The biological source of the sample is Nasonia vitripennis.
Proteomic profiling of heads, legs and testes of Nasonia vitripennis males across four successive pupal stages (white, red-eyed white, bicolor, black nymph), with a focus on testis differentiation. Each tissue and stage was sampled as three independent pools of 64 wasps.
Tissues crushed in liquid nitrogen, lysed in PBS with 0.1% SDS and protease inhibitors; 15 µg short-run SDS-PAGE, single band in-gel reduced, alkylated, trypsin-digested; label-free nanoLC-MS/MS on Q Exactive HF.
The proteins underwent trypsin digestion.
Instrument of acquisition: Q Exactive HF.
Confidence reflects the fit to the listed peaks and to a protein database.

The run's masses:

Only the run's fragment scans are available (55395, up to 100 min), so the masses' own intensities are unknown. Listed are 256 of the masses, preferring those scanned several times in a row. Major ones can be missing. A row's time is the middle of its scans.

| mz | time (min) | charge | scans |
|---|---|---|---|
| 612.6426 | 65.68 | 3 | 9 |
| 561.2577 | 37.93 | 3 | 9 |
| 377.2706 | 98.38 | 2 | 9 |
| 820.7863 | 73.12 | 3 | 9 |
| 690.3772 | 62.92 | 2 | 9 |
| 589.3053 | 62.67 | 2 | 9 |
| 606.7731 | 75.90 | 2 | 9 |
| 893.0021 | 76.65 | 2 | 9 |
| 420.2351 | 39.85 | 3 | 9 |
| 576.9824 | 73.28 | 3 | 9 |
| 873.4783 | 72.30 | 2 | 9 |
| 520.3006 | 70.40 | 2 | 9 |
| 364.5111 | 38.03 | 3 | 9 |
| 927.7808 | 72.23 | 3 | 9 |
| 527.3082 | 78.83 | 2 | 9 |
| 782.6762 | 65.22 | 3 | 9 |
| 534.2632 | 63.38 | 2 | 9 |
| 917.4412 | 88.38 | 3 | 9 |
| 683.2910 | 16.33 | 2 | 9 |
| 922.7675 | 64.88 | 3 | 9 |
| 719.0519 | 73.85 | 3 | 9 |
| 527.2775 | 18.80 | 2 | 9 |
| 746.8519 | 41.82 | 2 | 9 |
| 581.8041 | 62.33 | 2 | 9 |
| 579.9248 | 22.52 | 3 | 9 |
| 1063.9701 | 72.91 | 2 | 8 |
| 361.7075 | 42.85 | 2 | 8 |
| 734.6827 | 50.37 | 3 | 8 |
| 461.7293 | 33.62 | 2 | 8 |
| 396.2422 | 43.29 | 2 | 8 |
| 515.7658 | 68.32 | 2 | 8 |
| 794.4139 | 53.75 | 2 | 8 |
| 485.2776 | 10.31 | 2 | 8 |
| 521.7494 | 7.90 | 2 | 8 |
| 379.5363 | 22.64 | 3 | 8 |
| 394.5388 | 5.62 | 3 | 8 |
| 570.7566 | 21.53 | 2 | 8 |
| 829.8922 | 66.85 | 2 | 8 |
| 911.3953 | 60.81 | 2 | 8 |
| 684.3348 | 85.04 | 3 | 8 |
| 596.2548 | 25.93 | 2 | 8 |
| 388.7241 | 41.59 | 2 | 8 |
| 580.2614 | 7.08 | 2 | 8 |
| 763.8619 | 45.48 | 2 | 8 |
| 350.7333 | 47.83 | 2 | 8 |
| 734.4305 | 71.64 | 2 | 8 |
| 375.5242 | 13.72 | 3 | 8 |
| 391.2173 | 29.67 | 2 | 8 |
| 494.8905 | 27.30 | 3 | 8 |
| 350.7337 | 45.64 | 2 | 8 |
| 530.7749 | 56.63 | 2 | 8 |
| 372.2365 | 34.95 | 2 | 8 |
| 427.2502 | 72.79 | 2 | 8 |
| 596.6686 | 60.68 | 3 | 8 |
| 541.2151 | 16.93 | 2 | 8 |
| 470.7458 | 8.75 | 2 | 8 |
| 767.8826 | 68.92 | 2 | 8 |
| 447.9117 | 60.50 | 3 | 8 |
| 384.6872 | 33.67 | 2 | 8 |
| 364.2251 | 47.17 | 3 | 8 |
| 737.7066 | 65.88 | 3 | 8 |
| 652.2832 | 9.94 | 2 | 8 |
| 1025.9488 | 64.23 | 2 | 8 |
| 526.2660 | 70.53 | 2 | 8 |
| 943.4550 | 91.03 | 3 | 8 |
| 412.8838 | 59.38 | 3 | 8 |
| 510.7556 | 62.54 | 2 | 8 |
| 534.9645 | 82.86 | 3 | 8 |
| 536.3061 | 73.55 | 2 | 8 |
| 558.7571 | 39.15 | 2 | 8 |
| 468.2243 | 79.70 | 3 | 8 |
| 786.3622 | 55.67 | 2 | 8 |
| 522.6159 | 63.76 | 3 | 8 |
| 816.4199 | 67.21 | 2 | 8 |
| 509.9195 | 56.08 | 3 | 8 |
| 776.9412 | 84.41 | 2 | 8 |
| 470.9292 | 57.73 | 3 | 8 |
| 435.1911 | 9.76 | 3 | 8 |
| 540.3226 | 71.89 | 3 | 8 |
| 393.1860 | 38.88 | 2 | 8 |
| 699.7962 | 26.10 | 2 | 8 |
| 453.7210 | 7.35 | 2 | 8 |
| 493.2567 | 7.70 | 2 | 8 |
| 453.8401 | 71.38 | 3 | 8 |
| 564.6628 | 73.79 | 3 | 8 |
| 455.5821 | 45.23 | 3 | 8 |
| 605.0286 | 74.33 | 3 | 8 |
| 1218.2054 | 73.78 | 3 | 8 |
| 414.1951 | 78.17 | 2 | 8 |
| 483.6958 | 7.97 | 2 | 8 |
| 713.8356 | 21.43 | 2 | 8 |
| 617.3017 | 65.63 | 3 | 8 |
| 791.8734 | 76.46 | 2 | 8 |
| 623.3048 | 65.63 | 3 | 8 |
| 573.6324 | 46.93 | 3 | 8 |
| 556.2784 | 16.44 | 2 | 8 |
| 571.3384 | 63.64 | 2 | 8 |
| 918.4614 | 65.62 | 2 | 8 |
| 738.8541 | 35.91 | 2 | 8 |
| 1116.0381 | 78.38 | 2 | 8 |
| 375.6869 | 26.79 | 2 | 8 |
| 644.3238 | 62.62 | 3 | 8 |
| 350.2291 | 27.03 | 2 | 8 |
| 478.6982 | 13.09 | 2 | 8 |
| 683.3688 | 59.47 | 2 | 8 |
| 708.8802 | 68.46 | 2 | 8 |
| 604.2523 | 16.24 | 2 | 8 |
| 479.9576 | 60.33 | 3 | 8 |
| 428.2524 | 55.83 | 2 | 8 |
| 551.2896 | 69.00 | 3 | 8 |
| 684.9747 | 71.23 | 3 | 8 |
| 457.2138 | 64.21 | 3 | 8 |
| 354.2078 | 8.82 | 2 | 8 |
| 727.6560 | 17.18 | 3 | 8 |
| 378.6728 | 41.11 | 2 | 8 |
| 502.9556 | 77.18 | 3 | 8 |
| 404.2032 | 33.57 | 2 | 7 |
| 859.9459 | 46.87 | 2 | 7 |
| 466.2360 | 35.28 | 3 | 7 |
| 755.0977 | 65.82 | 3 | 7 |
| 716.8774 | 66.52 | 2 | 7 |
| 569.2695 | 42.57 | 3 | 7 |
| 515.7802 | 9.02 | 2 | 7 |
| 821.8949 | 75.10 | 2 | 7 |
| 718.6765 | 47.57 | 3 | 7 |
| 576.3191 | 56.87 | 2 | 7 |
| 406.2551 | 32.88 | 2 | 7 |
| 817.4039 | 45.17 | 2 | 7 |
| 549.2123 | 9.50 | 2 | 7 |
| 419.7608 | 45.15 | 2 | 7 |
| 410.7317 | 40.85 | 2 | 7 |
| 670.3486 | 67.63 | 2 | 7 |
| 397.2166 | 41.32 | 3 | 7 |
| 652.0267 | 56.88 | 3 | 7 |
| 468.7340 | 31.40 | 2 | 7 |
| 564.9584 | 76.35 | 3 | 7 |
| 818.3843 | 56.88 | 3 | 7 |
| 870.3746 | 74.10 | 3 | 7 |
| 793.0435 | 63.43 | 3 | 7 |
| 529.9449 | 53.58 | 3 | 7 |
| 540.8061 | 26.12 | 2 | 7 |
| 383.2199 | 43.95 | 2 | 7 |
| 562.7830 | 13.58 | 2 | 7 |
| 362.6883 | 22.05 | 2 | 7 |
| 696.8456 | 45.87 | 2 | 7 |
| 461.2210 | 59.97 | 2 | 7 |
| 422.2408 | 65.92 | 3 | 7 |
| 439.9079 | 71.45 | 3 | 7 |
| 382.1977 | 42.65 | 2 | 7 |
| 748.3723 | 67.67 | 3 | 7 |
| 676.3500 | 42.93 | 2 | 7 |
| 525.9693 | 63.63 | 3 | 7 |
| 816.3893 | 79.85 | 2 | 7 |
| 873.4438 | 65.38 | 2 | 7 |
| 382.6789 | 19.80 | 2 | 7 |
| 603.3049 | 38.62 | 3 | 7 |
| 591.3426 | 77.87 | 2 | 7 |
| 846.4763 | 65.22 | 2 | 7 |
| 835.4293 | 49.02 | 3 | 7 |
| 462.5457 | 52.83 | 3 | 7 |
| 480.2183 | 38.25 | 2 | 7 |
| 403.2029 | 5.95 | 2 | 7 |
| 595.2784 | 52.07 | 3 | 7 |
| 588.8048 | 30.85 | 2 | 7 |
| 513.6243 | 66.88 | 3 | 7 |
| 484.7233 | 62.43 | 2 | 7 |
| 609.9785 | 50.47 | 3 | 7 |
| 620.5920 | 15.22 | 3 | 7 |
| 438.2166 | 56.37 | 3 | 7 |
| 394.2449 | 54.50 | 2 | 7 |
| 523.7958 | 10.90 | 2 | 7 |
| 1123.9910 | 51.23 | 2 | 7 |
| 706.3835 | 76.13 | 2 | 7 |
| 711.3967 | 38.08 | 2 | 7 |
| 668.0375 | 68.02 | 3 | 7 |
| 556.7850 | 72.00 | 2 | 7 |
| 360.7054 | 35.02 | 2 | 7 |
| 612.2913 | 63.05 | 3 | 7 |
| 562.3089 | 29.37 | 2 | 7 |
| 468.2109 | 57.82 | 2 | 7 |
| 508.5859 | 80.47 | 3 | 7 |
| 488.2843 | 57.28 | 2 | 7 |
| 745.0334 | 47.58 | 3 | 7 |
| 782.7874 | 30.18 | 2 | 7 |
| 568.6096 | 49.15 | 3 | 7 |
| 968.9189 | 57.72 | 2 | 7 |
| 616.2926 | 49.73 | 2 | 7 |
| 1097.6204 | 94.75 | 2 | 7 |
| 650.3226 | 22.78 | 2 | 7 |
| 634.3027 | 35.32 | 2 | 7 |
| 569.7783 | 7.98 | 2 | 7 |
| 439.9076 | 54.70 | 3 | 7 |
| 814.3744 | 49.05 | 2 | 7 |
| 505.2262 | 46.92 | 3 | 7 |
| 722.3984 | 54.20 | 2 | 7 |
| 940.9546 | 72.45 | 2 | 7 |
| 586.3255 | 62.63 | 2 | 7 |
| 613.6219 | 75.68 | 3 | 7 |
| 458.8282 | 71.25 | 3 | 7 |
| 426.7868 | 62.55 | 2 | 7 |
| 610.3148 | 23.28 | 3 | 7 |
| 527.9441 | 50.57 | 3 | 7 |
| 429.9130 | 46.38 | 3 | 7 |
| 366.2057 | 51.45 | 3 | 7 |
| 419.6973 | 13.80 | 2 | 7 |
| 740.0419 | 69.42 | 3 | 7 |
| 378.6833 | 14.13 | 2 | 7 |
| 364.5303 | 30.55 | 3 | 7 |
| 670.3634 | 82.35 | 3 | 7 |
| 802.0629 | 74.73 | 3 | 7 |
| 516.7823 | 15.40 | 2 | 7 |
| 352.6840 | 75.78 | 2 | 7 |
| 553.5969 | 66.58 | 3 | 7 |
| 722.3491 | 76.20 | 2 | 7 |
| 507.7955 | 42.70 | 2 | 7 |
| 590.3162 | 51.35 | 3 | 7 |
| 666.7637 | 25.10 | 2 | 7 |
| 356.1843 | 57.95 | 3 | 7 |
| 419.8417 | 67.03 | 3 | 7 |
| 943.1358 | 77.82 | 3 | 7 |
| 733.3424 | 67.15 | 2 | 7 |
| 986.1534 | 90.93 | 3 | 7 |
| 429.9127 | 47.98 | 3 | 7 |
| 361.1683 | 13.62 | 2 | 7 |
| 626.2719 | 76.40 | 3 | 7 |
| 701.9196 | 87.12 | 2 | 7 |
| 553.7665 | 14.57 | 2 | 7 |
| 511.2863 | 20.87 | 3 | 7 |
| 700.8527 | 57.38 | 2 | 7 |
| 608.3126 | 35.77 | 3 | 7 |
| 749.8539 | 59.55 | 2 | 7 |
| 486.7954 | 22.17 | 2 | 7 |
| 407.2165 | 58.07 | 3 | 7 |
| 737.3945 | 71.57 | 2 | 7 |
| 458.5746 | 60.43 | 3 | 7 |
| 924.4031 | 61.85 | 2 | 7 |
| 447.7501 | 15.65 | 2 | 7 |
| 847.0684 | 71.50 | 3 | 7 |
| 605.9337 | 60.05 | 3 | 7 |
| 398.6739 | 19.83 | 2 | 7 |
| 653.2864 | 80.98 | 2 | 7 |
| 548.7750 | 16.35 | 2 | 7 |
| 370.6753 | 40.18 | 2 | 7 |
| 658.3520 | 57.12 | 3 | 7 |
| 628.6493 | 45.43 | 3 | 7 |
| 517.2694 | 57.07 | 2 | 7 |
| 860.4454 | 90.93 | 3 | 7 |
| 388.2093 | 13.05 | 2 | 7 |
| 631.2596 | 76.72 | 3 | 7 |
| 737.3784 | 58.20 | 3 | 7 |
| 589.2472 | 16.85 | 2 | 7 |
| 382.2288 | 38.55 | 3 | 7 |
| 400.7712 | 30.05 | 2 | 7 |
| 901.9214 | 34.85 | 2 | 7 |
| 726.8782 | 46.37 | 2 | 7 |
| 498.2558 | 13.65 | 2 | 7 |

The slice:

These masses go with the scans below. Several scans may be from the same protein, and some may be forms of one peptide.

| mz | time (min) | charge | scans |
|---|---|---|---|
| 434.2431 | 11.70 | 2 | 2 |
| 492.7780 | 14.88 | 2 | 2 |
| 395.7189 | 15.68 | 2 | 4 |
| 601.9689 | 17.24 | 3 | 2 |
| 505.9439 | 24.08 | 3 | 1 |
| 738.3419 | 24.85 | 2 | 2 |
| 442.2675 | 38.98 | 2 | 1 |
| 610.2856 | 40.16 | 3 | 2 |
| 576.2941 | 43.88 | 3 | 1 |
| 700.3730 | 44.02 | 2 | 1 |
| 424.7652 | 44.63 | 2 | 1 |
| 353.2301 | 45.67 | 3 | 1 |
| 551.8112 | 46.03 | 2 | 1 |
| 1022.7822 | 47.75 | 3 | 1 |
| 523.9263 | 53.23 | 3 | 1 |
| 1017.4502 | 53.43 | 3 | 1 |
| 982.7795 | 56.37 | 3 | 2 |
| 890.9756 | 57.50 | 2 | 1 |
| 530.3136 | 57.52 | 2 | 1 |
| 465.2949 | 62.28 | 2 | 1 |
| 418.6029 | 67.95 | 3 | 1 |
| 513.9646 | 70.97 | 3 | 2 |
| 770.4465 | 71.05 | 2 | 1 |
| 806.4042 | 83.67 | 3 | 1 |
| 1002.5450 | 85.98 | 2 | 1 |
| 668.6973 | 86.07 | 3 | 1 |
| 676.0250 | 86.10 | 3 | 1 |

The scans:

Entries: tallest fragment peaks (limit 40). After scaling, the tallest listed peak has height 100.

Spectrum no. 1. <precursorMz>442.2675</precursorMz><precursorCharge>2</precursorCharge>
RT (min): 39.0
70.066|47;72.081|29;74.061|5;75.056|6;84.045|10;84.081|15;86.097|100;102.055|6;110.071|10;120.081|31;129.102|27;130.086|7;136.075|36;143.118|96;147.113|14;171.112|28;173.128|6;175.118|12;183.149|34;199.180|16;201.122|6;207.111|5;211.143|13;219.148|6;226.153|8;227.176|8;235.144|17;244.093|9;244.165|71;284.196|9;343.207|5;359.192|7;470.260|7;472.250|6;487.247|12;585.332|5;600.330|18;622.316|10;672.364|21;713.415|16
Assigned peaks: 147.113 (y(1) +K), 244.165 (y(2) +P), 359.192 (y(3) +D), 487.247 (y(4) +Q), 600.330 (y(5) +I), 713.415 (y(6) +L), 171.112 (b(2) +GI), 284.196 (b(3) +L), 129.102 (y(1)-H2O), 130.086 (y(1)-NH3), 226.153 (y(2)-H2O), 143.118 (a(2)), 199.180 (internal-IL-CO), 227.176 (internal-IL), 244.093 (internal-QD), 470.260 (internal-LIQD), 70.066 (P immonium), 84.045 (Q-NH3 immonium), 84.081 (K-NH3 immonium), 86.097 (L/I immonium)
Proposed peptides: {"GILIQDPK": 0.99}
From: Fatty acid synthase (A0A7M7H896)

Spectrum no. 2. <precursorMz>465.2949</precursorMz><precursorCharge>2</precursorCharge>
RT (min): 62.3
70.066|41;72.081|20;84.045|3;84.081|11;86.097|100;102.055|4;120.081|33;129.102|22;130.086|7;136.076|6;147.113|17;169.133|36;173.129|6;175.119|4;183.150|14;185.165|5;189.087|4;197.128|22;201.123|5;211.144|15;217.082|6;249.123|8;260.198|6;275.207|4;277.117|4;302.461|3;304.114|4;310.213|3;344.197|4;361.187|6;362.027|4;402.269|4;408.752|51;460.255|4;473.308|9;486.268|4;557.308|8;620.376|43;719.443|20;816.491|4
Assigned peaks: 147.113 (y(1) +K), 260.198 (y(2) +I), 402.269 (y(4) +AA), 473.308 (y(5) +A), 620.376 (y(6) +F), 719.443 (y(7) +V), 816.491 (y(8) +P), 408.752 (y(8)(2+)), 211.144 (b(2) +LP), 310.213 (b(3) +V), 129.102 (y(1)-H2O), 130.086 (y(1)-NH3), 183.150 (a(2)), 169.133 (internal-PV-CO), 197.128 (internal-PV), 344.197 (internal-PVF), 361.187 (internal-FAAA), 486.268 (internal-PVFAA), 557.308 (internal-PVFAAA), 70.066 (P immonium), 72.081 (V immonium), 84.081 (K-NH3 immonium), 86.097 (L/I immonium), 120.081 (F immonium)
Proposed peptides: {"LPVFAAAIK": 0.99}
From: Fatty acid synthase (A0A7M7H896)

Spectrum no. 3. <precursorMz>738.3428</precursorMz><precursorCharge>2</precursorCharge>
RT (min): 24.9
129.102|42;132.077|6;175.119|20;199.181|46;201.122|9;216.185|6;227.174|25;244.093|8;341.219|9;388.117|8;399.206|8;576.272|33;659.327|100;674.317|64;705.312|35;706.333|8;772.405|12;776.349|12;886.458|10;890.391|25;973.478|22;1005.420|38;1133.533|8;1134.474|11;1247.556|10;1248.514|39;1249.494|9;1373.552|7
Assigned peaks: 175.119 (y(1) +R), 399.206 (y(3) +HS), 659.327 (y(5) +PY), 772.405 (y(6) +I), 886.458 (y(7) +N), 973.478 (y(8) +S), 1133.533 (y(9) +C[Carbamidomethyl]), 1247.556 (y(10) +N), 201.122 (a(2))
Proposed peptides: {"EVNC[Carbamidomethyl]SNIPYHSR": 0.90}
From: Fatty acid synthase (A0A7M7H896)
Looks chimeric with: LLNEDNAEANSER [z=2] - 227.174 (b(2)), 341.219 (b(3)), 576.272 (y(5)), 705.312 (y(6)), 776.349 (y(7)), 890.391 (y(8)), 1005.420 (y(9)), 1248.514 (y(11))

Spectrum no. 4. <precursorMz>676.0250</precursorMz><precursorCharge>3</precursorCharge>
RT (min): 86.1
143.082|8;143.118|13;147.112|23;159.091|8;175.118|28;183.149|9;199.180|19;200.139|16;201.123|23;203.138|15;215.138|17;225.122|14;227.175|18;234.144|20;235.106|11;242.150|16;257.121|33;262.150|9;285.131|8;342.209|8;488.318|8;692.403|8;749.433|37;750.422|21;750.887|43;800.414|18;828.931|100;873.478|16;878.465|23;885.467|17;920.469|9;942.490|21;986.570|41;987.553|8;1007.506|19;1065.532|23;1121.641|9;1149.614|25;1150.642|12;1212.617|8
Assigned peaks: none made
Proposed peptides: no peptide assigned

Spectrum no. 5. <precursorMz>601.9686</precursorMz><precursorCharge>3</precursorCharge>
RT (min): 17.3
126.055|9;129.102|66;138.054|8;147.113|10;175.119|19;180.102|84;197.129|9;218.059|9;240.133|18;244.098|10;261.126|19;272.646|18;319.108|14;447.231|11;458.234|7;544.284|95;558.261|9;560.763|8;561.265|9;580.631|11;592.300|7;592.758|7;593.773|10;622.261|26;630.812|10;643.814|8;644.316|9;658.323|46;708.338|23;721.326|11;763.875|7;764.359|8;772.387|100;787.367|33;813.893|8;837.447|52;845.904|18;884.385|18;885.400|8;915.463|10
Assigned peaks: 175.119 (y(1) +R), 447.231 (y(4) +GNT), 544.284 (y(5) +P), 272.646 (y(5)(2+)), 658.323 (y(6) +N), 787.367 (y(7) +E), 915.463 (y(8) +K), 458.234 (y(8)(2+)), 643.814 (y(11)(2+) +ELE), 708.338 (y(12)(2+) +E), 772.387 (y(13)(2+) +K), 845.904 (y(14)(2+) +M[Oxidation]), 261.126 (b(2) +IM[Oxidation]), 630.812 (b(10)(2+)), 763.875 (y(13)-NH3(2+)), 197.129 (b(2)-CH4SO), 580.631 (prec-CH4SO(3+)), 644.316 (y(11)(2+) M+1)
Proposed peptides: {"IM[Oxidation]KEELEKENPGNTR": 0.99}
From: Fatty acid synthase (A0A7M7H896)

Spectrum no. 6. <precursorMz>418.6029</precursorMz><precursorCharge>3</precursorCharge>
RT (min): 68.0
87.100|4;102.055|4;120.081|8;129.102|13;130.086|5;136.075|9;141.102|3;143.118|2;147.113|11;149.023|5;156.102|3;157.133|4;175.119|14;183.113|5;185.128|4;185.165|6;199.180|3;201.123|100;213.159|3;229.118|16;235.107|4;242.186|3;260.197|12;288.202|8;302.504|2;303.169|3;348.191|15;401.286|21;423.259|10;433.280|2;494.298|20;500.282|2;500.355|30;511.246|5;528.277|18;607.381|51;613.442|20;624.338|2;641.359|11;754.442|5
Assigned peaks: 175.119 (y(1) +R), 288.202 (y(2) +L), 401.286 (y(3) +L), 500.355 (y(4) +V), 613.442 (y(5) +L), 528.277 (b(5)), 641.359 (b(6) +L), 754.442 (b(7) +L), 511.246 (b(5)-NH3), 624.338 (b(6)-NH3), 500.282 (a(5)), 102.055 (E immonium)
Proposed peptides: {"KVGNELLVLLR": 0.99}
From: Fatty acid synthase (A0A7M7H896)

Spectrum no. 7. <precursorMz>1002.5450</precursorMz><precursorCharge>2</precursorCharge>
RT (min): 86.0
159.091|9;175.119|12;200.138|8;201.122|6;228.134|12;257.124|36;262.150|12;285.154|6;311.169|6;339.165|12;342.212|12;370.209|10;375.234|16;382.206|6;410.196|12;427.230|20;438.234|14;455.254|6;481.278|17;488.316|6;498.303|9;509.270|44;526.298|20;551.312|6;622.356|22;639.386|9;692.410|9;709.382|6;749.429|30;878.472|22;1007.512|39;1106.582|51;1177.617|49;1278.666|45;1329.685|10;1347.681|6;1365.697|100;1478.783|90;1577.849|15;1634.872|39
Assigned peaks: 175.119 (y(1) +R), 262.150 (y(2) +S), 375.234 (y(3) +L), 488.316 (y(4) +I), 692.410 (y(6) +GF), 749.429 (y(7) +G), 878.472 (y(8) +E), 1007.512 (y(9) +E), 1106.582 (y(10) +V), 1177.617 (y(11) +A), 1278.666 (y(12) +T), 1365.697 (y(13) +S), 1478.783 (y(14) +L), 1577.849 (y(15) +V), 1634.872 (y(16) +G), 257.124 (b(3) +AAN), 370.209 (b(4) +L), 427.230 (b(5) +G), 526.298 (b(6) +V), 639.386 (b(7) +L), 1347.681 (y(13)-H2O), 509.270 (b(6)-NH3), 622.356 (b(7)-NH3), 709.382 (b(8)-NH3), 342.212 (a(4)), 498.303 (a(6)), 200.138 (internal-NL-CO), 201.122 (internal-LS), 228.134 (internal-NL), 285.154 (internal-NLG)
Proposed peptides: {"AANLGVLSTAVEEGGFILSR": 0.99}
From: Fatty acid synthase (A0A7M7H896)

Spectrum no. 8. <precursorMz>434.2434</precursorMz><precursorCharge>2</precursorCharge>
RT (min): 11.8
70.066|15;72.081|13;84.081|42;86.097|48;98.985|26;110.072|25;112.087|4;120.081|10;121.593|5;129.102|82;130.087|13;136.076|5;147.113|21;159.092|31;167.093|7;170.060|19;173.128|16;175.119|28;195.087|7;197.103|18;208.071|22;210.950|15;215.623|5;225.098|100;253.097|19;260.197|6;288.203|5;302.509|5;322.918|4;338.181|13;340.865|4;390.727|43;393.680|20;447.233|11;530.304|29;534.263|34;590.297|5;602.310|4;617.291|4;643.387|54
Assigned peaks: 175.119 (y(1) +R), 288.203 (y(2) +I), 530.304 (y(4) +NQ), 643.387 (y(5) +L), 390.727 (y(6)(2+) +H), 225.098 (b(2) +SH), 338.181 (b(3) +L), 197.103 (a(2)), 86.097 (L/I immonium), 110.072 (H immonium), 112.087 (R-NH3 immonium)
Proposed peptides: {"SHLNQIR": 0.99}
From: Fatty acid synthase (A0A7M7H896)

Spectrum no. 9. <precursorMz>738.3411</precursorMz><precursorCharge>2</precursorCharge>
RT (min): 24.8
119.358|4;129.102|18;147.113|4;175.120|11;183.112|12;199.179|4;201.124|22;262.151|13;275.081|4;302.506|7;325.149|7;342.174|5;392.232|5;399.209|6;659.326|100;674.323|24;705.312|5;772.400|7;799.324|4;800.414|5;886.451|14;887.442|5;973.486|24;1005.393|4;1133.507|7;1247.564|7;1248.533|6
The same precursor as scan 3 and at about the same time. Shared peaks include that scan's y(1), y(3), y(5), y(6), y(7), y(8) and y(10).
Assigned peaks: 175.120 (y(1) +R), 262.151 (y(2) +S), 399.209 (y(3) +H), 659.326 (y(5) +PY), 772.400 (y(6) +I), 886.451 (y(7) +N), 973.486 (y(8) +S), 1133.507 (y(9) +C[Carbamidomethyl]), 1247.564 (y(10) +N), 325.149 (b(3)-H2O), 201.124 (a(2)), 275.081 (internal-NC[Carbamidomethyl])
Proposed peptides: {"EVNC[Carbamidomethyl]SNIPYHSR": 0.99}
From: Fatty acid synthase (A0A7M7H896)

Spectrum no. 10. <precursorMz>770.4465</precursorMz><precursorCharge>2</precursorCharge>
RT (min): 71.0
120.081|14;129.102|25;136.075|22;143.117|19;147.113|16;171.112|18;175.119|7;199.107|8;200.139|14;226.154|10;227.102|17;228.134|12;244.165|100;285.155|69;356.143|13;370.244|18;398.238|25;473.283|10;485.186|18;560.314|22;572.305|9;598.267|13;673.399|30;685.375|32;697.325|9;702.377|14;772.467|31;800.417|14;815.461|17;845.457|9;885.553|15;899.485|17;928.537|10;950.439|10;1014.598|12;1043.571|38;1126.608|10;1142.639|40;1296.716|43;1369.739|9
Assigned peaks: 147.113 (y(1) +K), 244.165 (y(2) +P), 702.377 (y(6)), 815.461 (y(7) +I), 928.537 (y(8) +I), 1043.571 (y(9) +D), 1142.639 (y(10) +V), 171.112 (b(2) +GI), 285.155 (b(3) +N), 398.238 (b(4) +I), 1296.716 (b(12)), 129.102 (y(1)-H2O), 226.154 (y(2)-H2O), 143.117 (a(2)), 370.244 (a(4)), 200.139 (internal-IN-CO), 228.134 (internal-IN)
Proposed peptides: {"GINIVDIITNKDPK": 0.90}
From: Fatty acid synthase (A0A7M7H896)
Looks chimeric with: VAPEEEIVISGIAGR [z=2] - 175.119 (y(1)), 473.283 (y(5)), 560.314 (y(6)), 673.399 (y(7)), 772.467 (y(8)), 885.553 (y(9)), 1014.598 (y(10))

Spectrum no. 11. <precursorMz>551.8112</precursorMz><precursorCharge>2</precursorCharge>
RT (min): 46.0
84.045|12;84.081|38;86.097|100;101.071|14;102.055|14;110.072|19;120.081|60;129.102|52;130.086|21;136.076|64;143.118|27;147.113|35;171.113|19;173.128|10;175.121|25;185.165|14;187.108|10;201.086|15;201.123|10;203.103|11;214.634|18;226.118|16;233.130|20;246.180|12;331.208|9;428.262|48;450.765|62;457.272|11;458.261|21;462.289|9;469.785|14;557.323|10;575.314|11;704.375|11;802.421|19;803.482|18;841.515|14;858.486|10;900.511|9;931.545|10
Assigned peaks: 147.113 (y(1) +K), 246.180 (y(2) +V), 803.482 (y(7)), 900.511 (y(8) +P), 450.765 (y(8)(2+)), 203.103 (b(2) +TT), 129.102 (y(1)-H2O), 130.086 (y(1)-NH3), 84.081 (K-NH3 immonium), 86.097 (L/I immonium)
Proposed peptides: {"TTPM[Oxidation]ISPLVK": 0.90}
From: Fatty acid synthase (A0A7M7H896)

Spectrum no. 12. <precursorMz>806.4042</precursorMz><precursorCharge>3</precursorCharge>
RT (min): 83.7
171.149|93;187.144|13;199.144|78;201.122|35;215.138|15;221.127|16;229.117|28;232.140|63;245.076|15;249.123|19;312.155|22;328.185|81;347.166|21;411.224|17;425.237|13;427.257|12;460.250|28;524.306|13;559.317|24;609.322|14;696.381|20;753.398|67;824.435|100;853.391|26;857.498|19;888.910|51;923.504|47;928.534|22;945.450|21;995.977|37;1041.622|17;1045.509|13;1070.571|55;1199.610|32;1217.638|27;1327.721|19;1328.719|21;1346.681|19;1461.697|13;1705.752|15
Assigned peaks: 232.140 (y(2) +GR), 347.166 (y(3) +D), 460.250 (y(4) +I), 559.317 (y(5) +V), 696.381 (y(6) +H), 753.398 (y(7) +G), 824.435 (y(8) +A), 923.504 (y(9) +V), 1070.571 (y(10) +F), 1199.610 (y(11) +E), 1346.681 (y(12) +F), 1461.697 (y(13) +D), 853.391 (y(15)(2+) +DE), 888.910 (y(16)(2+) +A), 945.450 (y(17)(2+) +L), 995.977 (y(18)(2+) +T), 1045.509 (y(19)(2+) +V), 199.144 (b(2) +VV), 328.185 (b(3) +E), 427.257 (b(4) +V), 171.149 (a(2)), 187.144 (internal-TL-CO), 201.122 (internal-VT), 215.138 (internal-TL), 229.117 (internal-VE), 245.076 (internal-DE)
Proposed peptides: {"VVEVTLADEDFEFVAGHVIDGR": 0.99}
From: Fatty acid synthase (A0A7M7H896)

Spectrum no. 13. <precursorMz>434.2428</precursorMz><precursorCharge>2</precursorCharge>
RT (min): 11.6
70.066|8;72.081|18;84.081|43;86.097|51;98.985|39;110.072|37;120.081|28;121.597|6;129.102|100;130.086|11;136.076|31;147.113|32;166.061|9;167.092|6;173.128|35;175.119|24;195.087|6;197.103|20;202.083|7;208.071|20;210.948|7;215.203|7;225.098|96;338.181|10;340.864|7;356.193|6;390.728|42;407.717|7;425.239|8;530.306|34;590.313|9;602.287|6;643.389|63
The same precursor as scan 8 and at about the same time. The peaks in common include that scan's b(2), b(3), y(1), y(4), y(5) and y(6)(2+).
Assigned peaks: 175.119 (y(1) +R), 530.306 (y(4) +NQI), 643.389 (y(5) +L), 390.728 (y(6)(2+) +H), 225.098 (b(2) +SH), 338.181 (b(3) +L), 197.103 (a(2)), 425.239 (prec-H2O(2+)), 356.193 (internal-LNQ), 86.097 (L/I immonium), 110.072 (H immonium)
Proposed peptides: {"SHLNQIR": 0.98}
From: Fatty acid synthase (A0A7M7H896)

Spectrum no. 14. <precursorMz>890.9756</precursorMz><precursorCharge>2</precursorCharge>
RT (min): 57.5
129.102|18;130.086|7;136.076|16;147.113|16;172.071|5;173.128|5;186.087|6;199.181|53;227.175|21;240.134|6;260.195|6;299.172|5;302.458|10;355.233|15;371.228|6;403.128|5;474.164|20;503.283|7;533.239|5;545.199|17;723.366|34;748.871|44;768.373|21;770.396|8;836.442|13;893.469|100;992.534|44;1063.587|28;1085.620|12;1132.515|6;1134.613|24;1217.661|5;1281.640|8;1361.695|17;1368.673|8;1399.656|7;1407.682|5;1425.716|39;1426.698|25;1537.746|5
Assigned peaks: 147.113 (y(1) +K), 260.195 (y(2) +I), 503.283 (y(4) +NE), 723.366 (y(6) +GY), 836.442 (y(7) +L), 893.469 (y(8) +G), 992.534 (y(9) +V), 1063.587 (y(10) +A), 1134.613 (y(11) +A), 1281.640 (y(12) +M[Oxidation]), 1368.673 (y(13) +S), 1425.716 (y(14) +G), 227.175 (b(2) +II), 355.233 (b(3) +Q), 129.102 (y(1)-H2O), 130.086 (y(1)-NH3), 371.228 (y(3)-H2O), 1361.695 (y(14)-CH4SO), 1407.682 (y(14)-H2O), 768.373 (y(15)-H2O(2+)), 770.396 (b(8)-H2O), 199.181 (a(2)), 186.087 (internal-QG), 299.172 (internal-IQG), 136.076 (Y immonium)
Proposed peptides: {"IIQGSM[Oxidation]AAVGLGYNEIK selected as M+1": 0.99}
From: Fatty acid synthase (A0A7M7H896)

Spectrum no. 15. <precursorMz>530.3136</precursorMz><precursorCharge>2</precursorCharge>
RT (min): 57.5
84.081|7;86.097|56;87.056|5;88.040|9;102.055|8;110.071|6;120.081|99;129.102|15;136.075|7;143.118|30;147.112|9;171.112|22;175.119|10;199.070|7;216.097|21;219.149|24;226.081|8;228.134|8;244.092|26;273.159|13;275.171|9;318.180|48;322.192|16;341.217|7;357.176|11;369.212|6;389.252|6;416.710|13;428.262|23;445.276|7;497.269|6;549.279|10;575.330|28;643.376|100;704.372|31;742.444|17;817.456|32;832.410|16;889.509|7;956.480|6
Assigned peaks: 147.112 (y(1) +K), 275.171 (y(2) +Q), 445.276 (y(4) +GI), 643.376 (y(6) +PT), 322.192 (y(6)(2+)), 742.444 (y(7) +V), 889.509 (y(8) +F), 171.112 (b(2) +GL), 318.180 (b(3) +F), 129.102 (y(1)-H2O), 143.118 (a(2)), 369.212 (internal-PTGI), 497.269 (internal-PTGIQ), 84.081 (K-NH3 immonium), 86.097 (L/I immonium), 120.081 (F immonium)
Proposed peptides: {"GLFVPTGIQK": 0.99}
From: Fatty acid synthase (A0A7M7H896)

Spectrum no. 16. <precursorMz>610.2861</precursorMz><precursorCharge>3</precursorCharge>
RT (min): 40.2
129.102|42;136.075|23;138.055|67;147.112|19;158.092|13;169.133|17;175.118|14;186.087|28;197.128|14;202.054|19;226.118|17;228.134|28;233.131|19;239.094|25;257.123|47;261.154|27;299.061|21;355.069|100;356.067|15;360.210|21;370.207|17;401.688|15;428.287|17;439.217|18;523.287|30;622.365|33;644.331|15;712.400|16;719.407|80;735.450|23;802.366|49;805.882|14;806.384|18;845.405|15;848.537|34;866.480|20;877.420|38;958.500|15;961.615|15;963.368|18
Assigned peaks: 147.112 (y(1) +K), 261.154 (y(2) +N), 523.287 (y(4) +YV), 622.365 (y(5) +V), 719.407 (y(6) +P), 360.210 (y(6)(2+)), 866.480 (y(7) +F), 805.882 (y(13)(2+)), 963.368 (b(8)), 129.102 (y(1)-H2O), 136.075 (Y immonium), 806.384 (y(13)(2+) M+1)
Proposed peptides: {"AM[Oxidation]DEENKEFPVYVNK": 0.99}
From: Fatty acid synthase (A0A7M7H896)

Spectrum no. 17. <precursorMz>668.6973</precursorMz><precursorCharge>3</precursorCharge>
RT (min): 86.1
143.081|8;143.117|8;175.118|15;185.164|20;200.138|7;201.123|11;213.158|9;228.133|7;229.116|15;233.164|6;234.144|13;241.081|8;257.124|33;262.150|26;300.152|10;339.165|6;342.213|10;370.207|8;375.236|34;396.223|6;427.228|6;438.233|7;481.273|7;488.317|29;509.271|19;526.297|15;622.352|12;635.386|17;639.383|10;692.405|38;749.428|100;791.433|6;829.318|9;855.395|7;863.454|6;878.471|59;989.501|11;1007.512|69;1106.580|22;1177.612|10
Same neutral mass as scan 7, in a different charge state and at about the same time. Shared peaks include that scan's y(3), y(4), y(6), y(7), y(8), y(9), y(10) and y(11).
Assigned peaks: 175.118 (y(1) +R), 262.150 (y(2) +S), 375.236 (y(3) +L), 488.317 (y(4) +I), 635.386 (y(5) +F), 692.405 (y(6) +G), 749.428 (y(7) +G), 878.471 (y(8) +E), 1007.512 (y(9) +E), 1106.580 (y(10) +V), 1177.612 (y(11) +A), 143.081 (b(2) +AA), 257.124 (b(3) +N), 370.207 (b(4) +L), 427.228 (b(5) +G), 526.297 (b(6) +V), 639.383 (b(7) +L), 989.501 (y(9)-H2O), 509.271 (b(6)-NH3), 622.352 (b(7)-NH3), 342.213 (a(4)), 185.164 (internal-VL-CO), 200.138 (internal-NL-CO), 201.123 (internal-LS), 213.158 (internal-VL), 228.133 (internal-NL), 229.116 (internal-VE), 300.152 (internal-AVE)
Proposed peptides: {"AANLGVLSTAVEEGGFILSR": 0.99}
From: Fatty acid synthase (A0A7M7H896)

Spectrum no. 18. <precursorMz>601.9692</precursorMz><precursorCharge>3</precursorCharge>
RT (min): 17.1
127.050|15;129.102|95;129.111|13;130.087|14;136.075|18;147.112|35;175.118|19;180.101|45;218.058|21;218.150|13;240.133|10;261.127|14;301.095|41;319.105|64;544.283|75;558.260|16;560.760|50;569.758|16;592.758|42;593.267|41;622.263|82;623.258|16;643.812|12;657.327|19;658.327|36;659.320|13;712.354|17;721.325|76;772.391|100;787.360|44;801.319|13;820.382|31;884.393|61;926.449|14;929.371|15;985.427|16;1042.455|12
The same precursor as scan 5 and at about the same time. Recurring here: scan 5's b(2), y(1), y(5), y(6), y(7), y(11)(2+) and y(13)(2+).
Assigned peaks: 175.118 (y(1) +R), 544.283 (y(5)), 658.327 (y(6) +N), 787.360 (y(7) +E), 643.812 (y(11)(2+)), 772.391 (y(13)(2+) +KE), 261.127 (b(2) +IM[Oxidation])
Proposed peptides: {"IM[Oxidation]KEELEKENPGNTR": 0.90}
From: Fatty acid synthase (A0A7M7H896)

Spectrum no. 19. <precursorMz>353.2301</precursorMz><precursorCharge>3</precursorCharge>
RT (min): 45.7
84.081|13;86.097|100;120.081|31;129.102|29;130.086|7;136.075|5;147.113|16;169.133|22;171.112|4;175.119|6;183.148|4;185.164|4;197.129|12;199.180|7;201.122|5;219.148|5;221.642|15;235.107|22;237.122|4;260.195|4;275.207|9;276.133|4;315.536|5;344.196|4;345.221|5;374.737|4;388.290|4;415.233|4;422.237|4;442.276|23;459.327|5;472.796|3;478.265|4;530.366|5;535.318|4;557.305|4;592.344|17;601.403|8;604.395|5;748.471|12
Compared with scan 2, the neutral mass is about 128.09 Da heavier. The peaks in common include that scan's y(1). Shifted by that mass, divided by the ion's charge: that scan's y(2) to 388.290 (y(3) here), y(4) to 530.366 (y(5) here), y(5) to 601.403 (y(6) here), y(6) to 748.471 (y(7) here), y(8)(2+) to 472.796 (y(9)(2+) here).
Assigned peaks: 147.113 (y(1) +K), 275.207 (y(2) +K), 388.290 (y(3) +I), 459.327 (y(4) +A), 530.366 (y(5) +A), 601.403 (y(6) +A), 748.471 (y(7) +F), 374.737 (y(7)(2+)), 472.796 (y(9)(2+) +PV), 315.536 (y(9)(3+)), 129.102 (y(1)-H2O), 130.086 (y(1)-NH3), 183.148 (a(2)), 169.133 (internal-PV-CO), 197.129 (internal-PV), 344.196 (internal-PVF), 415.233 (internal-PVFA), 557.305 (internal-PVFAAA), 84.081 (K-NH3 immonium), 86.097 (L/I immonium), 120.081 (F immonium)
Proposed peptides: {"LPVFAAAIKK": 0.99}
From: Fatty acid synthase (A0A7M7H896)

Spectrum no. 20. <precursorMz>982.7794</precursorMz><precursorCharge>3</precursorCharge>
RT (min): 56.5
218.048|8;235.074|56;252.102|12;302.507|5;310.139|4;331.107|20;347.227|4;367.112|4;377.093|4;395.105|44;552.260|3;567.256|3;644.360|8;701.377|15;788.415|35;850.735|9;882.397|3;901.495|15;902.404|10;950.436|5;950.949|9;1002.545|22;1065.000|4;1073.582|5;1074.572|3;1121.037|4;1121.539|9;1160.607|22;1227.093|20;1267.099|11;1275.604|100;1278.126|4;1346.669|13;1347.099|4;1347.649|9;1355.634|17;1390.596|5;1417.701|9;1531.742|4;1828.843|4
Assigned peaks: 347.227 (y(3) +SLK), 644.360 (y(6) +PAE), 701.377 (y(7) +G), 788.415 (y(8) +S), 901.495 (y(9) +I), 1002.545 (y(10) +T), 1073.582 (y(11) +A), 1160.607 (y(12) +S), 1346.669 (y(14) +AD), 1417.701 (y(15) +A), 1531.742 (y(16) +N), 1828.843 (y(18) +C[Carbamidomethyl]H), 950.436 (y(19)(2+) +A), 1121.037 (y(22)(2+) +IEV), 1227.093 (y(24)(2+) +PD), 1275.604 (y(25)(2+) +P), 850.735 (y(25)(3+)), 1355.634 (y(26)(2+) +C[Carbamidomethyl]), 235.074 (b(2) +SM[Oxidation]), 395.105 (b(3) +C[Carbamidomethyl]), 1267.099 (y(25)-NH3(2+)), 1347.099 (y(26)-NH3(2+)), 331.107 (b(3)-CH4SO), 377.093 (b(3)-H2O), 1390.596 (b(27)-H2O(2+)), 367.112 (a(3)), 310.139 (internal-PPD), 552.260 (internal-PPDIE), 1121.539 (y(22)(2+) M+1)
Proposed peptides: {"SM[Oxidation]C[Carbamidomethyl]PPDIEVAC[Carbamidomethyl]HNAADSATISGPAESLK selected as M+2": 0.99}
From: Fatty acid synthase (A0A7M7H896)

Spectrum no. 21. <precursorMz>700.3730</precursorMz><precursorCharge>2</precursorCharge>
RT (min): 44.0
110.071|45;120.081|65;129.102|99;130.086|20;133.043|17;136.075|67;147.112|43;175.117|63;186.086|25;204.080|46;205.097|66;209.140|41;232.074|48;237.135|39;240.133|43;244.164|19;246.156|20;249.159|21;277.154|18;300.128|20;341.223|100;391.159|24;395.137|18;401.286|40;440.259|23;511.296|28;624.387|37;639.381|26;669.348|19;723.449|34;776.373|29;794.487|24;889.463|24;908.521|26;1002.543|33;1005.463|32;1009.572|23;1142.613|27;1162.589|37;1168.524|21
Assigned peaks: 147.112 (y(1) +K), 440.259 (y(4) +VGH), 511.296 (y(5) +A), 624.387 (y(6) +L), 723.449 (y(7) +V), 794.487 (y(8) +A), 908.521 (y(9) +N), 1009.572 (y(10) +T), 205.097 (b(2) +FG), 391.159 (b(4) +AD), 129.102 (y(1)-H2O), 130.086 (y(1)-NH3), 110.071 (H immonium), 120.081 (F immonium)
Proposed peptides: {"FGADTNAVLAVGHK": 0.99}
From: Fatty acid synthase (A0A7M7H896)

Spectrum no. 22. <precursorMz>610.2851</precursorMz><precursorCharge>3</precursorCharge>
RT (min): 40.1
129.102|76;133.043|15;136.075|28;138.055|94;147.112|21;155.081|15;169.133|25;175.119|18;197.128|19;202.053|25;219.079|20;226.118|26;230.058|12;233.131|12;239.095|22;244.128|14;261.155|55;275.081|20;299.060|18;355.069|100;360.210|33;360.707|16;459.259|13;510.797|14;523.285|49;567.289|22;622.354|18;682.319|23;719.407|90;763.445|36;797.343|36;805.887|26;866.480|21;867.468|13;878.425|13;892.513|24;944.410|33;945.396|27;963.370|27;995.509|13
Same precursor as scan 16 and at about the same time. The peaks in common include scan 16's y(1), y(2), y(4), y(5), y(6), y(6)(2+), y(7) and y(13)(2+).
Assigned peaks: 147.112 (y(1) +K), 261.155 (y(2) +N), 523.285 (y(4) +YV), 622.354 (y(5) +V), 719.407 (y(6) +P), 360.210 (y(6)(2+)), 866.480 (y(7) +F), 995.509 (y(8) +E), 805.887 (y(13)(2+)), 219.079 (b(2) +AM[Oxidation]), 963.370 (b(8)), 129.102 (y(1)-H2O), 244.128 (y(2)-NH3), 155.081 (b(2)-CH4SO), 459.259 (internal-PVYV), 136.075 (Y immonium)
Proposed peptides: {"AM[Oxidation]DEENKEFPVYVNK": 0.99}
From: Fatty acid synthase (A0A7M7H896)

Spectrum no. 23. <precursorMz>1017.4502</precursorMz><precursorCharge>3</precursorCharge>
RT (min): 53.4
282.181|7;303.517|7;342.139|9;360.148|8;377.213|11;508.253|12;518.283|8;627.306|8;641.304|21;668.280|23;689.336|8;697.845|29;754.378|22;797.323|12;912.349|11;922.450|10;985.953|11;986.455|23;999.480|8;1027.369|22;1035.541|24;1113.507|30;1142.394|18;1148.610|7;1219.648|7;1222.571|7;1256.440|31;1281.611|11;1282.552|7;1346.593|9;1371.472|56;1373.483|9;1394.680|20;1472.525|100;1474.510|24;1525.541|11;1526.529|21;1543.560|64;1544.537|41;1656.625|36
Assigned peaks: 377.213 (y(3) +TTR), 508.253 (y(4) +M), 668.280 (y(5) +C[Carbamidomethyl]), 797.323 (y(6) +E), 912.349 (y(7) +D), 1027.369 (y(8) +D), 1142.394 (y(9) +D), 1256.440 (y(10) +N), 1371.472 (y(11) +D), 1472.525 (y(12) +T), 1543.560 (y(13) +A), 1656.625 (y(14) +L), 360.148 (b(4)), 999.480 (b(10)), 1113.507 (b(11) +N), 1281.611 (b(13) +PA), 641.304 (b(13)(2+)), 1394.680 (b(14) +L), 697.845 (b(14)(2+)), 754.378 (b(15)(2+) +L), 1525.541 (y(13)-H2O), 1526.529 (y(13)-NH3), 342.139 (b(4)-H2O), 689.336 (b(14)-NH3(2+)), 282.181 (internal-PAL)
Proposed peptides: {"ASSNPADEKVNPALLATDNDDDEC[Carbamidomethyl]MTTR": 0.99}
From: Fatty acid synthase (A0A7M7H896)

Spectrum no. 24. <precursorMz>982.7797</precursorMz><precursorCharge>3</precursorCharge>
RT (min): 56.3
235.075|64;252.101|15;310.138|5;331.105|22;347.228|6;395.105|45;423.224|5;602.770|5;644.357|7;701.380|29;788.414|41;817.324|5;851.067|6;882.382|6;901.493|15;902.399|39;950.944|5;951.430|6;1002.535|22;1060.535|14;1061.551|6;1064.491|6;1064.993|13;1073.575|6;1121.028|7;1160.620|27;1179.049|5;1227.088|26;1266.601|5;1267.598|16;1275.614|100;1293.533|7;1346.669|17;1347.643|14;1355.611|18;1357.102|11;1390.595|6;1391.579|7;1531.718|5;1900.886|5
Assigned peaks: 347.228 (y(3) +SLK), 644.357 (y(6) +PAE), 701.380 (y(7) +G), 788.414 (y(8) +S), 901.493 (y(9) +I), 1002.535 (y(10) +T), 1073.575 (y(11) +A), 1160.620 (y(12) +S), 1346.669 (y(14) +AD), 1064.491 (y(21)(2+)), 1121.028 (y(22)(2+) +I), 1227.088 (y(24)(2+) +PD), 1275.614 (y(25)(2+) +P), 1355.611 (y(26)(2+) +C[Carbamidomethyl]), 235.075 (b(2) +SM[Oxidation]), 395.105 (b(3) +C[Carbamidomethyl]), 817.324 (b(7)), 1266.601 (y(25)-H2O(2+)), 331.105 (b(3)-CH4SO), 1390.595 (b(27)-H2O(2+)), 310.138 (internal-PPD), 423.224 (internal-PPDI), 1064.993 (y(21)(2+) M+1)
Proposed peptides: {"SM[Oxidation]C[Carbamidomethyl]PPDIEVAC[Carbamidomethyl]HNAADSATISGPAESLK selected as M+2": 0.99}
From: Fatty acid synthase (A0A7M7H896)

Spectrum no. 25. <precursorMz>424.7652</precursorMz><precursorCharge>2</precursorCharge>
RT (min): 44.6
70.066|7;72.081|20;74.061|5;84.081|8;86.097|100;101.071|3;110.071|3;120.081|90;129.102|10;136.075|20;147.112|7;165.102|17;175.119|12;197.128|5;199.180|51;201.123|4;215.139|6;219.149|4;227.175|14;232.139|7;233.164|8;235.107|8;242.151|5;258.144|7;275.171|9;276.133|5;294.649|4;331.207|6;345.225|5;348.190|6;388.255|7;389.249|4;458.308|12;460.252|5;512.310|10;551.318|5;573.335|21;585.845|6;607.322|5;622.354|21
Assigned peaks: 147.112 (y(1) +K), 275.171 (y(2) +Q), 388.255 (y(3) +L), 551.318 (y(4) +Y), 622.354 (y(5) +A), 227.175 (b(2) +LL), 129.102 (y(1)-H2O), 258.144 (y(2)-NH3), 199.180 (a(2)), 235.107 (internal-AY), 242.151 (internal-LQ), 348.190 (internal-LAY), 84.081 (K-NH3 immonium), 86.097 (L/I immonium), 101.071 (Q immonium), 136.075 (Y immonium)
Proposed peptides: {"LLAYLQK": 0.99}
From: Fatty acid synthase (A0A7M7H896)

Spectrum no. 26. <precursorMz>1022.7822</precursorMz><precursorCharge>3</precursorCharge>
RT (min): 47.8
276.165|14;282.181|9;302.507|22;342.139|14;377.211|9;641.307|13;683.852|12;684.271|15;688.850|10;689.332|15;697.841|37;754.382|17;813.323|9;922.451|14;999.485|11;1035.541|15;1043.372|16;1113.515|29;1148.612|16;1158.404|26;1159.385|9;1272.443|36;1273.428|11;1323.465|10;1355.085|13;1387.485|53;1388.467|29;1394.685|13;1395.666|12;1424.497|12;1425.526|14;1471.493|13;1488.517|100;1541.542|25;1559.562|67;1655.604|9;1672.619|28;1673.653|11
Against scan 23, this peptide measures about 16.00 Da heavier. The peaks in common include scan 23's b(10), b(11), b(13)(2+), b(14), b(14)(2+), b(15)(2+) and y(3). Shifted by that mass: that scan's y(5) to 684.271, y(6) to 813.323, y(8) to 1043.372, y(9) to 1158.404, y(10) to 1272.443.
Assigned peaks: 276.165 (y(2) +TR), 377.211 (y(3) +T), 684.271 (y(5) +C[Carbamidomethyl]M[Oxidation]), 813.323 (y(6) +E), 1043.372 (y(8) +DD), 1158.404 (y(9) +D), 1272.443 (y(10) +N), 1387.485 (y(11) +D), 1488.517 (y(12) +T), 1559.562 (y(13) +A), 1672.619 (y(14) +L), 999.485 (b(10)), 1113.515 (b(11) +N), 641.307 (b(13)(2+) +PA), 1394.685 (b(14) +L), 697.841 (b(14)(2+)), 754.382 (b(15)(2+) +L), 1323.465 (y(11)-CH4SO), 1471.493 (y(12)-NH3), 1541.542 (y(13)-H2O), 1655.604 (y(14)-NH3), 342.139 (b(4)-H2O), 688.850 (b(14)-H2O(2+)), 689.332 (b(14)-NH3(2+)), 282.181 (internal-PAL)
Proposed peptides: {"ASSNPADEKVNPALLATDNDDDEC[Carbamidomethyl]M[Oxidation]TTR": 0.99}
From: Fatty acid synthase (A0A7M7H896)

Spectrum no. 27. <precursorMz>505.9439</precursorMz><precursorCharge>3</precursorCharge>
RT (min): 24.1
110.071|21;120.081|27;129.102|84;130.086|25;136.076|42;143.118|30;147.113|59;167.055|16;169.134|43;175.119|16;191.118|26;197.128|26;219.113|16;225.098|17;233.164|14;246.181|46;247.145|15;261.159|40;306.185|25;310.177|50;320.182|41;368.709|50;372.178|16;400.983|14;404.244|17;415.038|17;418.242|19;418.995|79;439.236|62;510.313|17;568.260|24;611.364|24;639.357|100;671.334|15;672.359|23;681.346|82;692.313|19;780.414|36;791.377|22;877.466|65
Assigned peaks: 147.113 (y(1) +K), 310.177 (y(2) +Y), 568.260 (y(4) +EE), 681.346 (y(5) +L), 780.414 (y(6) +V), 877.466 (y(7) +P), 439.236 (y(7)(2+)), 510.313 (b(5)), 639.357 (b(6) +E), 320.182 (b(6)(2+)), 368.709 (b(7)(2+) +P), 418.242 (b(8)(2+) +V), 129.102 (y(1)-H2O), 130.086 (y(1)-NH3), 247.145 (b(5)-NH3(2+)), 611.364 (a(6)), 169.134 (internal-PV-CO), 197.128 (internal-PV), 372.178 (internal-LEE), 136.076 (Y immonium)
Proposed peptides: {"RKPAGEPVLEEYK": 0.99}
From: Fatty acid synthase (A0A7M7H896)

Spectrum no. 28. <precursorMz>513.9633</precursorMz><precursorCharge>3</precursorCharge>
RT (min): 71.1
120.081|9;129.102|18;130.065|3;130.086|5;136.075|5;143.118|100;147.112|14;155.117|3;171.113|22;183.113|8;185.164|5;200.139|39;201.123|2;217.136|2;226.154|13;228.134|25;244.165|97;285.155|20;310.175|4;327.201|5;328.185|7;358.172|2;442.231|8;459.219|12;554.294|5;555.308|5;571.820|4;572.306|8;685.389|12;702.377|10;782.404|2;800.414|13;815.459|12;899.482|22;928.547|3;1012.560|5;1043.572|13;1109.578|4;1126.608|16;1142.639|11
Same neutral mass as scan 10, at another charge and at about the same time. The peaks in common include that scan's b(3), y(1), y(2), y(6), y(7), y(8), y(9) and y(10).
Assigned peaks: 147.112 (y(1) +K), 244.165 (y(2) +P), 702.377 (y(6)), 815.459 (y(7) +I), 928.547 (y(8) +I), 1043.572 (y(9) +D), 1142.639 (y(10) +V), 571.820 (y(10)(2+)), 685.389 (y(12)(2+) +NI), 171.113 (b(2) +GI), 285.155 (b(3) +N), 129.102 (y(1)-H2O), 130.086 (y(1)-NH3), 226.154 (y(2)-H2O), 143.118 (a(2)), 200.139 (internal-IN-CO), 228.134 (internal-IN), 327.201 (internal-NIV), 328.185 (internal-IVD), 358.172 (internal-NKD), 442.231 (internal-NIVD), 459.219 (internal-TNKD)
Proposed peptides: {"GINIVDIITNKDPK": 0.99}
From: Fatty acid synthase (A0A7M7H896)

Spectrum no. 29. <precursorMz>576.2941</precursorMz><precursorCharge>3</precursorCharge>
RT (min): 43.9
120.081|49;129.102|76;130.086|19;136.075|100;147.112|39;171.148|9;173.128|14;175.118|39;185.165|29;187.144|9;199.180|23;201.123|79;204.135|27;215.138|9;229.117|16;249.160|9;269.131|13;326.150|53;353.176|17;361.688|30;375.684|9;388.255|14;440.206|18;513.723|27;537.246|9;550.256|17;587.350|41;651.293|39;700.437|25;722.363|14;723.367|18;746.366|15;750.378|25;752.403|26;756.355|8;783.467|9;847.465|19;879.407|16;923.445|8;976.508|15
Assigned peaks: 147.112 (y(1) +K), 204.135 (y(2) +G), 388.255 (y(4) +AL), 587.350 (y(6) +AQ), 700.437 (y(7) +L), 847.465 (y(8) +M[Oxidation]), 976.508 (y(9) +E), 537.246 (b(5)), 269.131 (b(5)(2+)), 651.293 (b(6) +N), 326.150 (b(6)(2+)), 375.684 (b(7)(2+) +V), 879.407 (b(8) +E), 440.206 (b(8)(2+)), 513.723 (b(9)(2+) +M[Oxidation]), 129.102 (y(1)-H2O), 130.086 (y(1)-NH3), 783.467 (y(8)-CH4SO)
Proposed peptides: {"RGHADNVEM[Oxidation]LAQALGK selected as M+1": 0.99}
From: Fatty acid synthase (A0A7M7H896)

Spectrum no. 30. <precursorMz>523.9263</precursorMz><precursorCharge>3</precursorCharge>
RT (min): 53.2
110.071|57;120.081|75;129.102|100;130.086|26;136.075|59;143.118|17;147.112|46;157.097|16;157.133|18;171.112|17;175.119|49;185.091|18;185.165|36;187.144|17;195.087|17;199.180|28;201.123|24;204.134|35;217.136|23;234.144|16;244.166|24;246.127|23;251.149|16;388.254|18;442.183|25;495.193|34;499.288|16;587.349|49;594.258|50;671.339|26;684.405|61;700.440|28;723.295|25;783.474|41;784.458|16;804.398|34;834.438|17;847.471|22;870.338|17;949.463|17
Assigned peaks: 147.112 (y(1) +K), 204.134 (y(2) +G), 388.254 (y(4) +AL), 587.349 (y(6) +AQ), 700.440 (y(7) +L), 847.471 (y(8) +M[Oxidation]), 195.087 (b(2) +GH), 495.193 (b(5) +ADN), 594.258 (b(6) +V), 870.338 (b(8) +EM[Oxidation]), 129.102 (y(1)-H2O), 130.086 (y(1)-NH3), 499.288 (y(5)-NH3), 783.474 (y(8)-CH4SO), 110.071 (H immonium)
Proposed peptides: {"GHADNVEM[Oxidation]LAQALGK": 0.99}
From: Fatty acid synthase (A0A7M7H896)

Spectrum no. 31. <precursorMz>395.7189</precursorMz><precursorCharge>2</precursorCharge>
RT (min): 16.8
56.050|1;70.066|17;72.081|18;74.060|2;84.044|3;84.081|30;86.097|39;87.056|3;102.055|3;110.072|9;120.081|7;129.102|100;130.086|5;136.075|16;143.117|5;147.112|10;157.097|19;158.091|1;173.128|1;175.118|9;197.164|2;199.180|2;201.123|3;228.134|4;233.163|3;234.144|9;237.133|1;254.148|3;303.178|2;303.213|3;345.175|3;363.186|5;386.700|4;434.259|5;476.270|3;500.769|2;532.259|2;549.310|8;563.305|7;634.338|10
Assigned peaks: 147.112 (y(1) +K), 234.144 (y(2) +S), 363.186 (y(3) +E), 476.270 (y(4) +I), 563.305 (y(5) +S), 634.338 (y(6) +A), 157.097 (b(2) +GV), 228.134 (b(3) +A), 130.086 (y(1)-NH3), 345.175 (y(3)-H2O), 129.102 (a(2)), 173.128 (internal-SI-CO), 201.123 (internal-SI), 72.081 (V immonium), 84.044 (E-H2O immonium), 84.081 (K-NH3 immonium), 86.097 (L/I immonium), 102.055 (E immonium)
Proposed peptides: {"GVASIESK": 0.99}
From: Fatty acid synthase (A0A7M7H896)

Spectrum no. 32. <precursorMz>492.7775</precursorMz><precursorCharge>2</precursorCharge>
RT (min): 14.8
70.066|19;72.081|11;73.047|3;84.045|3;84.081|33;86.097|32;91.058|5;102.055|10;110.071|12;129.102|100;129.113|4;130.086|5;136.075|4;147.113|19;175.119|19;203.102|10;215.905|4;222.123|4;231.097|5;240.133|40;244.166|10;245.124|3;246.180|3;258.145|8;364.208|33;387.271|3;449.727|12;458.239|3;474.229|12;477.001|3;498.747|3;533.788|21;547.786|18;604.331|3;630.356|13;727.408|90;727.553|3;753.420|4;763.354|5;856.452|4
Assigned peaks: 175.119 (y(1) +R), 387.271 (y(3) +IV), 630.356 (y(6) +GGE), 727.408 (y(7) +P), 364.208 (y(7)(2+)), 856.452 (y(8) +E), 258.145 (b(2) +KE), 240.133 (b(2)-H2O), 70.066 (P immonium), 72.081 (V immonium), 84.045 (E-H2O immonium), 84.081 (K-NH3 immonium), 86.097 (L/I immonium), 102.055 (E immonium), 129.113 (R immonium)
Proposed peptides: {"KEPGGEIVR": 0.99}
From: Fatty acid synthase (A0A7M7H896)

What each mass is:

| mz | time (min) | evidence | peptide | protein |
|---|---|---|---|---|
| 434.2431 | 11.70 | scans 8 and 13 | SHLNQIR | Fatty acid synthase (A0A7M7H896) |
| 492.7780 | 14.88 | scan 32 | KEPGGEIVR | Fatty acid synthase (A0A7M7H896) |
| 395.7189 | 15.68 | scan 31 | GVASIESK | Fatty acid synthase (A0A7M7H896) |
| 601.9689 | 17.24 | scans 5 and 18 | IM[Oxidation]KEELEKENPGNTR | Fatty acid synthase (A0A7M7H896) |
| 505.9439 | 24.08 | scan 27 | RKPAGEPVLEEYK | Fatty acid synthase (A0A7M7H896) |
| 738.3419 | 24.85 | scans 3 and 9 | EVNC[Carbamidomethyl]SNIPYHSR | Fatty acid synthase (A0A7M7H896) |
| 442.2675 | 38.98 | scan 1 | GILIQDPK | Fatty acid synthase (A0A7M7H896) |
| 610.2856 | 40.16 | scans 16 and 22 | AM[Oxidation]DEENKEFPVYVNK | Fatty acid synthase (A0A7M7H896) |
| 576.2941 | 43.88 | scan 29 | RGHADNVEM[Oxidation]LAQALGK selected as M+1 | Fatty acid synthase (A0A7M7H896) |
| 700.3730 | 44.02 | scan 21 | FGADTNAVLAVGHK | Fatty acid synthase (A0A7M7H896) |
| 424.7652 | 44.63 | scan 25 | LLAYLQK | Fatty acid synthase (A0A7M7H896) |
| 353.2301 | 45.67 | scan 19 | LPVFAAAIKK | Fatty acid synthase (A0A7M7H896) |
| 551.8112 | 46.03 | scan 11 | TTPM[Oxidation]ISPLVK | Fatty acid synthase (A0A7M7H896) |
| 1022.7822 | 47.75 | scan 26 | ASSNPADEKVNPALLATDNDDDEC[Carbamidomethyl]M[Oxidation]TTR | Fatty acid synthase (A0A7M7H896) |
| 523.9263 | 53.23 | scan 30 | GHADNVEM[Oxidation]LAQALGK | Fatty acid synthase (A0A7M7H896) |
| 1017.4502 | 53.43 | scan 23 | ASSNPADEKVNPALLATDNDDDEC[Carbamidomethyl]MTTR | Fatty acid synthase (A0A7M7H896) |
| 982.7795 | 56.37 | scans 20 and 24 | SM[Oxidation]C[Carbamidomethyl]PPDIEVAC[Carbamidomethyl]HNAADSATISGPAESLK selected as M+2 | Fatty acid synthase (A0A7M7H896) |
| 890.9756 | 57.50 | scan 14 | IIQGSM[Oxidation]AAVGLGYNEIK selected as M+1 | Fatty acid synthase (A0A7M7H896) |
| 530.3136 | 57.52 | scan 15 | GLFVPTGIQK | Fatty acid synthase (A0A7M7H896) |
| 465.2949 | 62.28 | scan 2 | LPVFAAAIK | Fatty acid synthase (A0A7M7H896) |
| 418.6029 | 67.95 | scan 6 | KVGNELLVLLR | Fatty acid synthase (A0A7M7H896) |
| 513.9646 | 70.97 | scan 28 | GINIVDIITNKDPK | Fatty acid synthase (A0A7M7H896) |
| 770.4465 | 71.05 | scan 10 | GINIVDIITNKDPK | Fatty acid synthase (A0A7M7H896) |
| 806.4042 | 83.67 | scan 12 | VVEVTLADEDFEFVAGHVIDGR | Fatty acid synthase (A0A7M7H896) |
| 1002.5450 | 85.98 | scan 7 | AANLGVLSTAVEEGGFILSR | Fatty acid synthase (A0A7M7H896) |
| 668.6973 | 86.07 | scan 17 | AANLGVLSTAVEEGGFILSR | Fatty acid synthase (A0A7M7H896) |
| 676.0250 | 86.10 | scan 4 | no label | - |

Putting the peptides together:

- Scans 1, 2, 3, 5, 6, 7, 8, 9, 10, 11, 12, 13, 14, 15, 16, 17, 18, 19, 20, 21, 22, 23, 24, 25, 26, 27, 28, 29, 30, 31 and 32: 23 peptides of Fatty acid synthase (A0A7M7H896). These scans cover residues 539-548, 557-570, 633-685, 700-711, 720-726, 813-828, 852-861, 885-906, 983-1010, 1067-1076, 1083-1104, 1127-1139, 1233-1246, 1253-1272, 1298-1308, 1336-1350 and 1372-1388 of its 2415 residues.